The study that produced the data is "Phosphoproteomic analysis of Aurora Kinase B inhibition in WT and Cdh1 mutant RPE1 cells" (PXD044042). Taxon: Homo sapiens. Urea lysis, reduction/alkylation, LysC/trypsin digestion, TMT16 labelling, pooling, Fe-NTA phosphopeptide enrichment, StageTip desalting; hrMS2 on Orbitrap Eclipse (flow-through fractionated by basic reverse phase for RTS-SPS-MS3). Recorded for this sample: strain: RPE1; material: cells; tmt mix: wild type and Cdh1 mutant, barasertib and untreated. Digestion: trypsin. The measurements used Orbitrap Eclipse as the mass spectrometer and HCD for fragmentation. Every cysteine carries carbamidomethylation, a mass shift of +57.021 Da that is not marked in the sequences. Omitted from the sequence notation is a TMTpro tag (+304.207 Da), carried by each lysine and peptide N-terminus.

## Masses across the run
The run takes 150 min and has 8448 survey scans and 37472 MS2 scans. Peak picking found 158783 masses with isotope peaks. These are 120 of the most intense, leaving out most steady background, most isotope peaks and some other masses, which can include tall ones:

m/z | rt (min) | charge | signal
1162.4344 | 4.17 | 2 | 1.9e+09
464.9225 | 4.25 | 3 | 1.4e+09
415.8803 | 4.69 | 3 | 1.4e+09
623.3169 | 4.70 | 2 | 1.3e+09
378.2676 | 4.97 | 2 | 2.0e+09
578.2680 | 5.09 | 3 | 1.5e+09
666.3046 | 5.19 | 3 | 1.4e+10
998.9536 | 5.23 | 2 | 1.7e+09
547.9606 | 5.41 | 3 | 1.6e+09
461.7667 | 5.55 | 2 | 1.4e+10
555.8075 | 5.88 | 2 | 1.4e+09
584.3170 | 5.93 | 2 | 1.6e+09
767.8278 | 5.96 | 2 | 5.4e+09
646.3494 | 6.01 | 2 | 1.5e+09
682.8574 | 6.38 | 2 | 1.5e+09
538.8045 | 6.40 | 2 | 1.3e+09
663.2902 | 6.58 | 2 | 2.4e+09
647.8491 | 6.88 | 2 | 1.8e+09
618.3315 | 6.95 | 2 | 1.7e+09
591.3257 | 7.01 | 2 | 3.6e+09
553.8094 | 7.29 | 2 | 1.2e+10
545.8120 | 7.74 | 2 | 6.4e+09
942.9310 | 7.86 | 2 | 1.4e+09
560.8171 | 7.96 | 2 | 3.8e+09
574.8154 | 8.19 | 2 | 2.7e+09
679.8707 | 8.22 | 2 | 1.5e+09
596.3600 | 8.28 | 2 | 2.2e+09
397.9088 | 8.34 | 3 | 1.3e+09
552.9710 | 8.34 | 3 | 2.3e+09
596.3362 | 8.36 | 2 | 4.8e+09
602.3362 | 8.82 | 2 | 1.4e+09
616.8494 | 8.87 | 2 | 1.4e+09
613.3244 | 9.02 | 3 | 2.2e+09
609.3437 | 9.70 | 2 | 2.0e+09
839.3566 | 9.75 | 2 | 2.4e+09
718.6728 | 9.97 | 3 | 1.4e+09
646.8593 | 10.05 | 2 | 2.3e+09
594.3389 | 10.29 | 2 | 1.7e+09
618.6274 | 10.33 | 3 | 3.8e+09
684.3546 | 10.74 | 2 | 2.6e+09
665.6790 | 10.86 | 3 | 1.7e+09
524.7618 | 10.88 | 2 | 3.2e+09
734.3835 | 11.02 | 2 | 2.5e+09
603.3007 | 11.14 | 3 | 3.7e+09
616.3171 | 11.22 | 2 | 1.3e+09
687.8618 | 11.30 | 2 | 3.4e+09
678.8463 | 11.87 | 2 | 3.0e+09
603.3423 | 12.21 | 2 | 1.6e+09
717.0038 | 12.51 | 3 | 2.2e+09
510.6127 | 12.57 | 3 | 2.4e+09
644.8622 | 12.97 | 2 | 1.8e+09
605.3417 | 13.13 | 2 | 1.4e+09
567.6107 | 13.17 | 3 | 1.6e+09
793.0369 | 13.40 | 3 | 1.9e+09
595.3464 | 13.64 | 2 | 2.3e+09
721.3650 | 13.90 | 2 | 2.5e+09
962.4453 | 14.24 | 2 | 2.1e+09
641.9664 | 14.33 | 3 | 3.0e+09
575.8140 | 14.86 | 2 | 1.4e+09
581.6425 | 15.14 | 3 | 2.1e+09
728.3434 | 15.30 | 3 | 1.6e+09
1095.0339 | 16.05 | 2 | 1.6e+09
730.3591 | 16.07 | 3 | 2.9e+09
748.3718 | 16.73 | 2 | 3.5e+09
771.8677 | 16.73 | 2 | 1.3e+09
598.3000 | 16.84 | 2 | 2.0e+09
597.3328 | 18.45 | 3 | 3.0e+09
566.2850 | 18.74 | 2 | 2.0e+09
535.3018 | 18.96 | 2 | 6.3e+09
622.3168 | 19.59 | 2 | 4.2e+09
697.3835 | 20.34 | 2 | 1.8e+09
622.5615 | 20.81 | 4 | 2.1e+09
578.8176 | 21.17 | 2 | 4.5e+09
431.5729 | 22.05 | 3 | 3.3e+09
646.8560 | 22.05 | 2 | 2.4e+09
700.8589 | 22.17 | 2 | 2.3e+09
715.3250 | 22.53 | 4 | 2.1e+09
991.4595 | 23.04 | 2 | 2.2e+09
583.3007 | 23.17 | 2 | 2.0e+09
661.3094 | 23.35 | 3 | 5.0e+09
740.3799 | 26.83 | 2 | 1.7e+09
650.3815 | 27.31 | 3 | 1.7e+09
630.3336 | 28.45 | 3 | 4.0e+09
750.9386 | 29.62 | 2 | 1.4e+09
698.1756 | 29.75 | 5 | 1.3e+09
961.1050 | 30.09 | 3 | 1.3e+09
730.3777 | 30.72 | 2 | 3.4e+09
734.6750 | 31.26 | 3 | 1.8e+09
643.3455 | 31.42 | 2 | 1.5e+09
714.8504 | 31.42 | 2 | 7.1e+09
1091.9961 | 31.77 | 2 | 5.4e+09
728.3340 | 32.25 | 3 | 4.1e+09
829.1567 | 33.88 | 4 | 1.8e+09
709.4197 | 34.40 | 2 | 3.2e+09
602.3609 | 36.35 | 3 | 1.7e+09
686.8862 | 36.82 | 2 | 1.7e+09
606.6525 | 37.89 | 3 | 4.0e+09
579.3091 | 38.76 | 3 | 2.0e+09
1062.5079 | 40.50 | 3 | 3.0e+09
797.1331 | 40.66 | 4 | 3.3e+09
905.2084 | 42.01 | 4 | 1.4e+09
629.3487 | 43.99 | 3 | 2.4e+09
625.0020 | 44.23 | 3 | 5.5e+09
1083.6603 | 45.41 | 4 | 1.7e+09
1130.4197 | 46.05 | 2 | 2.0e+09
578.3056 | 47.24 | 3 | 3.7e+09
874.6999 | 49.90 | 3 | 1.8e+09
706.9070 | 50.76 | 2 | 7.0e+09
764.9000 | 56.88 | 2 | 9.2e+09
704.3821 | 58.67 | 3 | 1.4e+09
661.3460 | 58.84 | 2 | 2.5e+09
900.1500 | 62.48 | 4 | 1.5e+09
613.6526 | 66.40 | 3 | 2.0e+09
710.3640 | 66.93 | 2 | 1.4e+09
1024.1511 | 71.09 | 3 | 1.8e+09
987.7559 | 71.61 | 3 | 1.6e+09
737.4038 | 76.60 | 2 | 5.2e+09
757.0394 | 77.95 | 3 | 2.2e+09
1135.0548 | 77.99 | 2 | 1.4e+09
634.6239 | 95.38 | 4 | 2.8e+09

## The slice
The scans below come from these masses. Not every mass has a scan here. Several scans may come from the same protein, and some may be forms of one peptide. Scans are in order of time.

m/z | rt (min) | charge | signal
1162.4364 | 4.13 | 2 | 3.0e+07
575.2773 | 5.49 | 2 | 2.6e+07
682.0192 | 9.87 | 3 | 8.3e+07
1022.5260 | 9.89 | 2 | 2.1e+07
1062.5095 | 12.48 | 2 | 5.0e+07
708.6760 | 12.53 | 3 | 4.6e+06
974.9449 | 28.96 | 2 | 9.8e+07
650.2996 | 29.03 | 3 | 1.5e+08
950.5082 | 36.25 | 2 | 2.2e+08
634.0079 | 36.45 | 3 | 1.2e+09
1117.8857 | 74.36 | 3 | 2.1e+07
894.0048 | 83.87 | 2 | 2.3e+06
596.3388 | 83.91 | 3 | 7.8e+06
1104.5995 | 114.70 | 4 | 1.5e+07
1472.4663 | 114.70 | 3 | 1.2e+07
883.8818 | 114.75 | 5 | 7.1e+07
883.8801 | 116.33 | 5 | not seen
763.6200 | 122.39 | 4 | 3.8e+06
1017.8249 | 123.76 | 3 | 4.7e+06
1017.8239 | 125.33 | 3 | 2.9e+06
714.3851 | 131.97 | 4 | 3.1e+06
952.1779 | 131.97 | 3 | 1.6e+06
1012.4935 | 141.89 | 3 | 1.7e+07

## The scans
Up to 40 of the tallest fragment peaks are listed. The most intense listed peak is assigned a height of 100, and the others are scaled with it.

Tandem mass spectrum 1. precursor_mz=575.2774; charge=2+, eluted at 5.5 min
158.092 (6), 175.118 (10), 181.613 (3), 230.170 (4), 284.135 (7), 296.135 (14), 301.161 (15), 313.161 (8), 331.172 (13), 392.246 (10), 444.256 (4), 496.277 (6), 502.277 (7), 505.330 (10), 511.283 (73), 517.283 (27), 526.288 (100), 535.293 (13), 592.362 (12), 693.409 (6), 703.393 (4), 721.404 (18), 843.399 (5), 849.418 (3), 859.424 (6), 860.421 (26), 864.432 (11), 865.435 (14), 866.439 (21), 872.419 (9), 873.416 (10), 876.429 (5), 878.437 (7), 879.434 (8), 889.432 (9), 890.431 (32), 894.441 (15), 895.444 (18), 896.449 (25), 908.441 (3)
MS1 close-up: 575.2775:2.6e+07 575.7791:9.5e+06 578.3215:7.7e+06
Match: SISESS(+79.97)R
Probability: 0.70
Close rivals: SISES(+79.97)SR (confidence 0.30)
Positional isomers that this scan does not fully resolve.
Ions assigned for the leading candidate: 526.29 p-H3PO4 2+; 721.40 b4; 331.17 y3-H3PO4; 592.36 b3; 392.25 b1; 175.12 y1; 505.33 b2; 693.41 a4; 158.09 y1-NH3; 703.39 b4-H2O

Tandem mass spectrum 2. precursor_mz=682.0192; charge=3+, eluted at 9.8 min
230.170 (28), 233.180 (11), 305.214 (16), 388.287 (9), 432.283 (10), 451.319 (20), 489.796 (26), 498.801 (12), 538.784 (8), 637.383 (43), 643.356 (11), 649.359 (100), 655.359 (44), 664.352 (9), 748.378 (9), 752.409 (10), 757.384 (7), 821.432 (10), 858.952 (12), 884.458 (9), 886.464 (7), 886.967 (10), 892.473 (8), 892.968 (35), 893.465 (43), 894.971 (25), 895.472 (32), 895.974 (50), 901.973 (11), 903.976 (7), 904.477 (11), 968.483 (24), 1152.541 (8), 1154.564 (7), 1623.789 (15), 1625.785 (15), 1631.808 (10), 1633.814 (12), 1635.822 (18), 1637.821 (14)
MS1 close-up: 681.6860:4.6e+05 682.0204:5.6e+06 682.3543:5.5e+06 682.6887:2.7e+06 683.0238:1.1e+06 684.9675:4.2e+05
Match: GKS(+79.97)DSEDGEK
Probability: 0.99
Ions assigned: 649.36 p-H3PO4 3+; 637.38 y3; 489.80 b4-H3PO4 2+; 968.48 y6; 451.32 y1; 305.21 tag ion; 752.41 y4; 432.28 b3-H3PO4 2+; 748.38 b9-H3PO4 2+; 538.78 b4 2+; 1152.54 y8-H3PO4

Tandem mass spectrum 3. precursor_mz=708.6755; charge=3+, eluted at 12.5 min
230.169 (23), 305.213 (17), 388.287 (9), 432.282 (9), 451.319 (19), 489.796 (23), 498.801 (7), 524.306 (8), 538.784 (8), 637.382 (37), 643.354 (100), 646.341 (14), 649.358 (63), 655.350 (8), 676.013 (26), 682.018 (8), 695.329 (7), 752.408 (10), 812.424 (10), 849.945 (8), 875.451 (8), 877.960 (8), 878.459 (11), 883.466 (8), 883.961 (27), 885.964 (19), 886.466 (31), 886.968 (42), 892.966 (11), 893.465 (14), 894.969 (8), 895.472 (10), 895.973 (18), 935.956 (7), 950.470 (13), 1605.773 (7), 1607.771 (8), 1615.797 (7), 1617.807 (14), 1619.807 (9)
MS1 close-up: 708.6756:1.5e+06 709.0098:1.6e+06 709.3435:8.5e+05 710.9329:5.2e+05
Relative to scan 2, this peptide measures about 79.97 Da heavier. The peaks in common include that scan's b4 2+, y1, y3 and y4.
Match: GKS(+79.97)DS(+79.97)EDGEK
Probability: 0.99
Ions assigned: 637.38 y3; 676.01 p-H3PO4 3+; 489.80 b4-H3PO4 2+; 451.32 y1; 305.21 tag ion; 950.47 y6-H3PO4; 752.41 y4; 432.28 b3-H3PO4 2+; 538.78 b4 2+; 695.33 b7-H3PO4 2+

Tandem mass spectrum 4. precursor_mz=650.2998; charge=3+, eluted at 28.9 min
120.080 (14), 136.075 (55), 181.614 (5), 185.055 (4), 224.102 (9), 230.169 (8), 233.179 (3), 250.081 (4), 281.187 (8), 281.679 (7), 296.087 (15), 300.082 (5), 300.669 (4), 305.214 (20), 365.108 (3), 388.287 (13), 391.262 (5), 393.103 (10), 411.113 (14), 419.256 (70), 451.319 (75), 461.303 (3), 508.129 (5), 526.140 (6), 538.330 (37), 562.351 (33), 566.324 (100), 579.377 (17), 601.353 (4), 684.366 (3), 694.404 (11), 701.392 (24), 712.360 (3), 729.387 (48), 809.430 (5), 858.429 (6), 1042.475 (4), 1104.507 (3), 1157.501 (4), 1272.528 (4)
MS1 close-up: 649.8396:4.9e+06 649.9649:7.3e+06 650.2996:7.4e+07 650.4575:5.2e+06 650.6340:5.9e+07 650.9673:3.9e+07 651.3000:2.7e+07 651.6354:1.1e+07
Match: NFYES(+79.97)DDDQK
Probability: 0.99
Ions assigned: 566.32 b2; 451.32 y1; 419.26 b1; 136.08 Imm-Y; 729.39 b3; 538.33 a2; 562.35 y2-NH3; 701.39 a3; 305.21 tag ion; 579.38 y2; 120.08 Imm-F; 694.40 y3; 281.68 y2-NH3 2+; 858.43 b4; 391.26 a1; 809.43 y4; 1272.53 b8-H3PO4; 1042.48 b6-H3PO4; 1157.50 b7-H3PO4; 712.36 b3-NH3

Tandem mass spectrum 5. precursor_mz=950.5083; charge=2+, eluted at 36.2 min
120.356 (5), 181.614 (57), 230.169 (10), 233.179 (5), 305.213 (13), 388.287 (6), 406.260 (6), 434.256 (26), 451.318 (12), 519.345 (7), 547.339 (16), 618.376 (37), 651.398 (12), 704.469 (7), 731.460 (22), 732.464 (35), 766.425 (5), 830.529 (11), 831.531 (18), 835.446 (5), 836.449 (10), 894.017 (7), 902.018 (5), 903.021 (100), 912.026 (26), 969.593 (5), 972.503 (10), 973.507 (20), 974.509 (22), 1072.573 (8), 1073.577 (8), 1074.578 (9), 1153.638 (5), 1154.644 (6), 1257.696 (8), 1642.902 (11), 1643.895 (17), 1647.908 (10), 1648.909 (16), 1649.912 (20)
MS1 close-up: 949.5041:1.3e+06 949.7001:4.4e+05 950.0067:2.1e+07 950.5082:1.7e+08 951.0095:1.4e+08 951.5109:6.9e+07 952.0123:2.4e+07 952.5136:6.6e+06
Match: EIAIVHS(+79.97)DAEK
Probability: 0.99
Ions assigned: 618.38 b3; 434.26 b1; 731.46 b4; 547.34 b2; 305.21 tag ion; 651.40 y3; 451.32 y1; 830.53 b5; 972.50 y6-H3PO4; 519.35 a2; 406.26 a1; 835.45 y5-H3PO4; 766.43 y4

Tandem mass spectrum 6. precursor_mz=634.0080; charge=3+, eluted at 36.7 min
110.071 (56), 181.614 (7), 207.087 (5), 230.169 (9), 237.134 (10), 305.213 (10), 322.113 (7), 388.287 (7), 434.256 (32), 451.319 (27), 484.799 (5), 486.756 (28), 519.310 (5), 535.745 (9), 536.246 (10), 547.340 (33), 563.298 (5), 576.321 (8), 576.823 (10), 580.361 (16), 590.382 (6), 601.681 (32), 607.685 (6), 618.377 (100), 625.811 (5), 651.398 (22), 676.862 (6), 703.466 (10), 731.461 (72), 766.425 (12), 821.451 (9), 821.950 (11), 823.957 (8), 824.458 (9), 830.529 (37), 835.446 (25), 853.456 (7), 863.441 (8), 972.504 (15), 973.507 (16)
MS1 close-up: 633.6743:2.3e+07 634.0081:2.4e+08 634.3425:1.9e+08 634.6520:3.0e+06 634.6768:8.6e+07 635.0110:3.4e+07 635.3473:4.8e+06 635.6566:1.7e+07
Same neutral mass as scan 5, in a different charge state. The peaks in common include that scan's b1, b2, b3, b4, b5, y1, y3 and y4.
Match: EIAIVHS(+79.97)DAEK
Probability: 0.99
Ions assigned: 618.38 b3; 731.46 b4; 110.07 Imm-H; 830.53 b5; 547.34 b2; 434.26 b1; 486.76 y6-H3PO4 2+; 451.32 y1; 835.45 y5-H3PO4; 651.40 y3; 973.51 y6-H3PO4 isotope; 580.36 y2; 972.50 y6-H3PO4; 766.43 y4; 576.82 b8-H3PO4 2+ isotope; 703.47 a4; 536.25 y6 2+ isotope; 237.13 int. VH; 305.21 tag ion; 535.75 y6 2+; 576.32 b8-H3PO4 2+; 590.38 a3

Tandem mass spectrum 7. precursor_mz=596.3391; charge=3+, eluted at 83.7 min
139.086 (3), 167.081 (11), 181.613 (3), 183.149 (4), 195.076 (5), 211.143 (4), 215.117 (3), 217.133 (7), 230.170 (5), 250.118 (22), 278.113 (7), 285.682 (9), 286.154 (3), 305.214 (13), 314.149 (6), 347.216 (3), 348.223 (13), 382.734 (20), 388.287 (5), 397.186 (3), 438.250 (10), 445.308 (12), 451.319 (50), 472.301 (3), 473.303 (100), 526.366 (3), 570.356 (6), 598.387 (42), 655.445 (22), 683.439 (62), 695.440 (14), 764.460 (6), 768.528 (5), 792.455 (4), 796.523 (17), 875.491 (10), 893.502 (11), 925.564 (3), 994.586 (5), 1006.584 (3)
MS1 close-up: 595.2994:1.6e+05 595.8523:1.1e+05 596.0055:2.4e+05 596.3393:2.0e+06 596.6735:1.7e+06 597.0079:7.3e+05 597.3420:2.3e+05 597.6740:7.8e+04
Match: PAPLLES(+79.97)PFK
Probability: 0.99
Ions assigned: 473.30 b2; 683.44 b4; 451.32 y1; 598.39 y2; 655.45 a4; 382.73 y4-H3PO4 2+; 796.52 b5; 695.44 y3; 305.21 tag ion; 348.22 y3 2+; 445.31 a2; 893.50 y5-H3PO4; 764.46 y4-H3PO4; 570.36 b3; 768.53 a5; 994.59 b7-H3PO4; 183.15 int. PL-CO; 211.14 int. PL; 925.56 b6; 1006.58 y6-H3PO4

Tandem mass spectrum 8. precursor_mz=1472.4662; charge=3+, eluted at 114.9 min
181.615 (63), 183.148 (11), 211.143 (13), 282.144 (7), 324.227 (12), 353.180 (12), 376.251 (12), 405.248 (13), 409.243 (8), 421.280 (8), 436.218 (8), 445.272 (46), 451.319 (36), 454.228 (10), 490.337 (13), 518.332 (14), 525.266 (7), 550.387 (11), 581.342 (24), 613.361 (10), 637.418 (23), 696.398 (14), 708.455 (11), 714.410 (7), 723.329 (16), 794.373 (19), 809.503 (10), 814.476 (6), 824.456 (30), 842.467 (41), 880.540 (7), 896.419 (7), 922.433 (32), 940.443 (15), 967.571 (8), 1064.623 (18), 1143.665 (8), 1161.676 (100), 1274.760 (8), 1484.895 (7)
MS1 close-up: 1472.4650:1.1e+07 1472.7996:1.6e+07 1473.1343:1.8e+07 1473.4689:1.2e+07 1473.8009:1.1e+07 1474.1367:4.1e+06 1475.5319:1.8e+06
Match: AS(+79.97)PATQPPPLLPPSATGPDATVGGPAPTPLLPPSATASVK
Probability: 0.90
Ions assigned: 1161.68 y9; 445.27 b2-H3PO4; 842.47 b6-H3PO4; 451.32 y1; 922.43 b6-H2O; 581.34 y9 2+; 637.42 y3; 794.37 b5-H2O; 1064.62 y8; 940.44 b6; 518.33 int. PPPLL; 211.14 int. PL; 405.25 int. PPPL; 376.25 b1; 324.23 int. PLL; 353.18 int. PPSA; 183.15 int. PL-CO; 708.46 y4; 550.39 y2; 809.50 y5; 454.23 int. PPSAT; 613.36 b4-H3PO4; 409.24 int. PTPL; 421.28 int. PPLL; 1143.67 y9-H2O; 967.57 y7; 1274.76 y10; 714.41 b5-H3PO4; 880.54 y6; 282.14 int. PPS; 1484.90 y12; 525.27 int. PPSATA

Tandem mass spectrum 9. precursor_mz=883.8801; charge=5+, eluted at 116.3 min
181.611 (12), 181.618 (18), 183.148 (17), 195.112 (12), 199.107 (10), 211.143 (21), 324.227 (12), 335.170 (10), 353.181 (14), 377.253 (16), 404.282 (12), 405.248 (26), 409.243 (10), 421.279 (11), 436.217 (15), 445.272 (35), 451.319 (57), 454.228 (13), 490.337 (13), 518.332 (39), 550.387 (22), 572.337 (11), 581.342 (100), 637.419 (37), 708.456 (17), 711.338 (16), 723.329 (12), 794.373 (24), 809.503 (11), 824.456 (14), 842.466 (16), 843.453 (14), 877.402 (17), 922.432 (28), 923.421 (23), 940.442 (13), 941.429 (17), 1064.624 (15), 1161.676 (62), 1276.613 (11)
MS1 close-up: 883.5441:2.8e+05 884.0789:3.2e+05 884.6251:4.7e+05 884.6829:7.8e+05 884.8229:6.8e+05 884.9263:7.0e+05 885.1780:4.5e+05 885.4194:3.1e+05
Same neutral mass as scan 8, in a different charge state. Recurring here: scan 8's y1, y2, y3, y4, y5, y8, y9 and y9 2+.
Match: AS(+79.97)PATQPPPLLPPSATGPDATVGGPAPTPLLPPSATASVK
Probability: 0.90
Ions assigned: 581.34 y9 2+; 1161.68 y9; 451.32 y1; 518.33 int. PPPLL; 637.42 y3; 445.27 b2-H3PO4; 922.43 b6-H2O; 405.25 int. PPPL; 794.37 b5-H2O; 923.42 b6-NH3; 550.39 y2; 211.14 int. PL; 183.15 int. PL-CO; 708.46 y4; 842.47 b6-H3PO4; 711.34 b4; 1064.62 y8; 353.18 int. PPSA; 454.23 int. PPSAT; 940.44 b6; 195.11 int. PP; 324.23 int. PLL; 421.28 int. PPLL; 809.50 y5; 572.34 y9-H2O 2+; 409.24 int. PTPL; 199.11 int. PT

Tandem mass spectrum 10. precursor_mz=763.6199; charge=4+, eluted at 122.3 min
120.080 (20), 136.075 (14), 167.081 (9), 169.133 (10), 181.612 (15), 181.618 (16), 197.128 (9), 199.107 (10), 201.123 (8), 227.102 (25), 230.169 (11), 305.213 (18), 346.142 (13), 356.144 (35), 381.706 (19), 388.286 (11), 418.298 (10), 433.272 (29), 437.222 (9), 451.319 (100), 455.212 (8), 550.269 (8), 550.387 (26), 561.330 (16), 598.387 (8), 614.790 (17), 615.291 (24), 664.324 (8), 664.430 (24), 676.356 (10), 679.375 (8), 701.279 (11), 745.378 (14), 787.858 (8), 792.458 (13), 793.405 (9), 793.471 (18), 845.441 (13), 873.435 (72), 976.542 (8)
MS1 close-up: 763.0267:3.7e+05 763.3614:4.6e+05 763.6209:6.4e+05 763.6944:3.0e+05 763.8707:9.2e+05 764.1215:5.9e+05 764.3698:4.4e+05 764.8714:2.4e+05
Match: QQDS(+79.97)QPEEVMDVLEM(+15.99)VENVK
Probability: 0.50
Close rivals: QQDS(+79.97)QPEEVM(+15.99)DVLEMVENVK (confidence 0.40)
Positional isomers that this scan does not fully resolve.
Ions assigned for the leading candidate: 451.32 y1; 873.44 b5-H3PO4; 356.14 int. PEE; 433.27 b1; 550.39 y2; 227.10 int. PE; 664.43 y3; 305.21 tag ion; 793.47 y4; 561.33 b2; 745.38 b4-H3PO4; 346.14 int. VMD; 701.28 int. PEEVMD; 676.36 b3; 199.11 int. PE-CO; 455.21 int. PEEV

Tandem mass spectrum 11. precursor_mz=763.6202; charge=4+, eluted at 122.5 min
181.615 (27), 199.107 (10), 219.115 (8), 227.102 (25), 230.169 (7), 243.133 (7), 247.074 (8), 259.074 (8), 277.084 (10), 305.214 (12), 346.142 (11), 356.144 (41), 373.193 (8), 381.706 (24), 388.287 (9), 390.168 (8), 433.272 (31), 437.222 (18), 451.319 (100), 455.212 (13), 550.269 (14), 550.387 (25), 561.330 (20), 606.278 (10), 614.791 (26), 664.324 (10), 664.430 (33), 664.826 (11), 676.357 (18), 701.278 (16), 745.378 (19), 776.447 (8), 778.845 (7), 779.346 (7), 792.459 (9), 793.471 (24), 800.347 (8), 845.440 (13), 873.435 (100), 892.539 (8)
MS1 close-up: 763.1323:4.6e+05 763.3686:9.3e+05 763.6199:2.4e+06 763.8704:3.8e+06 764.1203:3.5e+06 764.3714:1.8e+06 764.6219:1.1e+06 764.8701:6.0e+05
Match: QQDS(+79.97)QPEEVM(+15.99)DVLEMVENVK
Probability: 0.55
Close rivals: QQDS(+79.97)QPEEVMDVLEM(+15.99)VENVK (confidence 0.40)
Positional isomers that this scan does not fully resolve.
Ions assigned for the leading candidate: 873.44 b5-H3PO4; 451.32 y1; 356.14 int. PEE; 664.43 y3; 433.27 b1; 550.39 y2; 227.10 int. PE; 793.47 y4; 561.33 b2; 745.38 b4-H3PO4; 676.36 b3; 455.21 int. PEEV; 305.21 tag ion; 199.11 int. PE-CO; 892.54 y5; 776.45 y4-NH3; 243.13 int. LE

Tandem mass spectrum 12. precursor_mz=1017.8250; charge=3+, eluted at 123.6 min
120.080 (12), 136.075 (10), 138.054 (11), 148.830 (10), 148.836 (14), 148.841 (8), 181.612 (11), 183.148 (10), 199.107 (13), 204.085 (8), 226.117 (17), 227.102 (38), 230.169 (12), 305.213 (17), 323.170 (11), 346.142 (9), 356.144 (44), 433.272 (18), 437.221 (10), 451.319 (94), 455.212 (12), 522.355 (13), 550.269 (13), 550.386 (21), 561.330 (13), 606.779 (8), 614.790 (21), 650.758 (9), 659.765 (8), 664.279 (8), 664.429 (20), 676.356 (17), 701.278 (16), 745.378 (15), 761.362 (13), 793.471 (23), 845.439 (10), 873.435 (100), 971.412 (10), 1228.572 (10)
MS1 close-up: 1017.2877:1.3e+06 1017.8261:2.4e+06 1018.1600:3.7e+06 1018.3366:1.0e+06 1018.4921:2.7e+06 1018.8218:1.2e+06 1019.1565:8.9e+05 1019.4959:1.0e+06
Match: QQDS(+79.97)QPEEVMDVLEM(+15.99)VENVK
Probability: 0.65
Close rivals: QQDS(+79.97)QPEEVM(+15.99)DVLEMVENVK (confidence 0.30)
Positional isomers that this scan does not fully resolve.
Ions assigned for the leading candidate: 873.44 b5-H3PO4; 451.32 y1; 356.14 int. PEE; 227.10 int. PE; 793.47 y4; 550.39 y2; 664.43 y3; 433.27 b1; 305.21 tag ion; 226.12 int. QP; 676.36 b3; 701.28 int. PEEVMD; 745.38 b4-H3PO4; 561.33 b2; 199.11 int. PE-CO; 455.21 int. PEEV; 971.41 b5; 1228.57 b8-H3PO4; 346.14 int. VMD

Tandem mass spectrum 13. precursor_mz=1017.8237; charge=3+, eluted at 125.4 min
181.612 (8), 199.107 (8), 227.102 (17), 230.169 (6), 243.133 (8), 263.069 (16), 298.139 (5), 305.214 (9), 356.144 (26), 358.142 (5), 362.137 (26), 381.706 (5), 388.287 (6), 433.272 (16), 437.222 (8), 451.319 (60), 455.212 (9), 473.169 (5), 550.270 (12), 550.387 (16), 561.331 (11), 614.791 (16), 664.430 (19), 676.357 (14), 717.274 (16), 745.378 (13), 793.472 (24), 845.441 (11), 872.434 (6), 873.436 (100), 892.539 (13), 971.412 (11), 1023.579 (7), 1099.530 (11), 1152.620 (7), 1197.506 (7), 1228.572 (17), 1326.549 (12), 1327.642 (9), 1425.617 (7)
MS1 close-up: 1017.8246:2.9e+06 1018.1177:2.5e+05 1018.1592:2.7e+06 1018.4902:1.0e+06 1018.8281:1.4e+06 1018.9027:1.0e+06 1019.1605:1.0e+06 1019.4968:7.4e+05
Match: QQDS(+79.97)QPEEVM(+15.99)DVLEMVENVK
Probability: 0.99
Ions assigned: 873.44 b5-H3PO4; 451.32 y1; 362.14 int. VM(+15.99)D; 356.14 int. PEE; 793.47 y4; 664.43 y3; 1228.57 b8-H3PO4; 227.10 int. PE; 263.07 int. M(+15.99)D; 550.39 y2; 433.27 b1; 717.27 int. PEEVM(+15.99)D; 676.36 b3; 745.38 b4-H3PO4; 892.54 y5; 1326.55 b8; 561.33 b2; 971.41 b5; 1099.53 b7-H3PO4; 305.21 tag ion; 1327.64 b9-H3PO4; 455.21 int. PEEV; 243.13 int. LE; 199.11 int. PE-CO; 1023.58 y6; 1197.51 b7; 1425.62 b9; 1152.62 y7

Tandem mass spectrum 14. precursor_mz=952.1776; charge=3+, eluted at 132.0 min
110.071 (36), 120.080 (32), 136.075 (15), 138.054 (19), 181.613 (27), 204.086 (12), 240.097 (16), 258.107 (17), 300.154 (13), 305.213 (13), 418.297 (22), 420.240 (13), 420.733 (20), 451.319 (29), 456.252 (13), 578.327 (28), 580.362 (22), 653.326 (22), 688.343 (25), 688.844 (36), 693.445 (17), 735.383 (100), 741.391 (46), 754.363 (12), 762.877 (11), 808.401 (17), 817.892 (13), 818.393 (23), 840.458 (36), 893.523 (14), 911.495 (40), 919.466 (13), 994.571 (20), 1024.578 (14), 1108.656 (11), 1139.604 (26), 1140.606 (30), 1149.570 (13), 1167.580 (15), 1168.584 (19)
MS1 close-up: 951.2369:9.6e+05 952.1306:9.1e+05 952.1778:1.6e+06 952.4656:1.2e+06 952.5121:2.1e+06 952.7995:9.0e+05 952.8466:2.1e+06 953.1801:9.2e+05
Match: DSLDPSFTHAMQLLTAEIEK
Probability: 0.99
Ions assigned: 735.38 b4; 110.07 Imm-H; 688.84 b10 2+ isotope; 120.08 Imm-F; 451.32 y1; 688.34 b10 2+; 818.39 b12 2+ isotope; 580.36 y2; 994.57 y6; 1168.58 b8 isotope; 693.45 y3; 1167.58 b8; 893.52 y5; 817.89 b12 2+; 1149.57 b8-H2O; 305.21 tag ion; 919.47 b6; 420.24 b1

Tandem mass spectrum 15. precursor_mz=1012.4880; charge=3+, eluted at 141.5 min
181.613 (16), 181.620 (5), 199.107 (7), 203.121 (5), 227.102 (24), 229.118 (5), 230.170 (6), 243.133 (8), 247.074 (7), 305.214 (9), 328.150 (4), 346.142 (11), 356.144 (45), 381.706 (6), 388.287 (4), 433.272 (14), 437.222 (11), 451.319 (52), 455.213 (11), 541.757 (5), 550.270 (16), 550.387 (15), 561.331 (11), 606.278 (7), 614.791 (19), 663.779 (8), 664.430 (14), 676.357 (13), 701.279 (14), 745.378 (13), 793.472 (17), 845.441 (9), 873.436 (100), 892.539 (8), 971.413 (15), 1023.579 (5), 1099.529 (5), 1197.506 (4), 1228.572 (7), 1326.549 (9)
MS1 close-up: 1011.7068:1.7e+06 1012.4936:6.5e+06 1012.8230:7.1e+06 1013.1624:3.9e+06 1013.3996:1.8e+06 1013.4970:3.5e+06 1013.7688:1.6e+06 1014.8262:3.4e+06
Against scan 13, the neutral mass is about 16.01 Da lighter. Recurring here: scan 13's b7, b8, y1, y2, y3, y4, y5 and y6.
Match: QQDS(+79.97)QPEEVMDVLEMVENVK
Probability: 0.99
Ions assigned: 873.44 b5-H3PO4; 451.32 y1; 356.14 int. PEE; 227.10 int. PE; 793.47 y4; 550.39 y2; 971.41 b5; 433.27 b1; 664.43 y3; 701.28 int. PEEVMD; 676.36 b3; 745.38 b4-H3PO4; 561.33 b2; 455.21 int. PEEV; 346.14 int. VMD; 305.21 tag ion; 1326.55 b8; 243.13 int. LE; 892.54 y5; 199.11 int. PE-CO; 1228.57 b8-H3PO4; 247.07 int. MD; 1099.53 b7-H3PO4; 1023.58 y6; 229.12 int. EV; 1197.51 b7

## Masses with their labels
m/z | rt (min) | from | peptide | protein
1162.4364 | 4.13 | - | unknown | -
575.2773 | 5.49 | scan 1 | SISESS(+79.97)R (site uncertain) | PNN (or a close relative)
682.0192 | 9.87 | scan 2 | GKS(+79.97)DSEDGEK | AP3B1
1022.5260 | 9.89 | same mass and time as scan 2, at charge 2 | GKS(+79.97)DSEDGEK | AP3B1
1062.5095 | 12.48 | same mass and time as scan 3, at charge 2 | GKS(+79.97)DS(+79.97)EDGEK | AP3B1
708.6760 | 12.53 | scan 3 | GKS(+79.97)DS(+79.97)EDGEK | AP3B1
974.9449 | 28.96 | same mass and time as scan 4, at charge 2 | NFYES(+79.97)DDDQK | AP3B1
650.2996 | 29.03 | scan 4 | NFYES(+79.97)DDDQK | AP3B1
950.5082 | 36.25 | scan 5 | EIAIVHS(+79.97)DAEK | PNN
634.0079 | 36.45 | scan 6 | EIAIVHS(+79.97)DAEK | PNN
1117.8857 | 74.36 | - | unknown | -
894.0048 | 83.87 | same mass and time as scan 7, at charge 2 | PAPLLES(+79.97)PFK | AP3B1
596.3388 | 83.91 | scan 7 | PAPLLES(+79.97)PFK | AP3B1
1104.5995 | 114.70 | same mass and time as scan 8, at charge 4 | AS(+79.97)PATQPPPLLPPSATGPDATVGGPAPTPLLPPSATASVK | KHDRBS1
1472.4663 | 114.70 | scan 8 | AS(+79.97)PATQPPPLLPPSATGPDATVGGPAPTPLLPPSATASVK | KHDRBS1
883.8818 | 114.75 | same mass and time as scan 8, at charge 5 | AS(+79.97)PATQPPPLLPPSATGPDATVGGPAPTPLLPPSATASVK | KHDRBS1
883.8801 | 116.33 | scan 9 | AS(+79.97)PATQPPPLLPPSATGPDATVGGPAPTPLLPPSATASVK | KHDRBS1
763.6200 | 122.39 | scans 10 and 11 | QQDS(+79.97)QPEEVM(+15.99)DVLEMVENVK (site uncertain) | PNN
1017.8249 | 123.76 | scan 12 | QQDS(+79.97)QPEEVMDVLEM(+15.99)VENVK (site uncertain) | PNN
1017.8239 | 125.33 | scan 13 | QQDS(+79.97)QPEEVM(+15.99)DVLEMVENVK | PNN
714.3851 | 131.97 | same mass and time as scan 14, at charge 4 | DSLDPSFTHAMQLLTAEIEK | KHDRBS1
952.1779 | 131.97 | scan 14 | DSLDPSFTHAMQLLTAEIEK | KHDRBS1
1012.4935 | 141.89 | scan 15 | QQDS(+79.97)QPEEVMDVLEMVENVK | PNN

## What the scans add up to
- Scans 1, 5, 6, 10, 11, 12, 13 and 15: 3 peptides of Pinin (PNN, Q9H307). These scans cover residues 341-351, 378-397 and 690-696 of its 717 residues. 1 of the peptides could also come from a close relative.
- Scans 2, 3, 4 and 7: 3 peptides of AP-3 complex subunit beta-1 (AP3B1, O00203). These scans cover residues 272-281, 603-612 and 748-757 of its 1094 residues.
- Scans 8, 9 and 14: 2 peptides of KH domain-containing, RNA-binding, signal transduction-associated protein 1 (KHDRBS1, Q07666). These scans cover residues 57-96 and 112-131 of its 443 residues.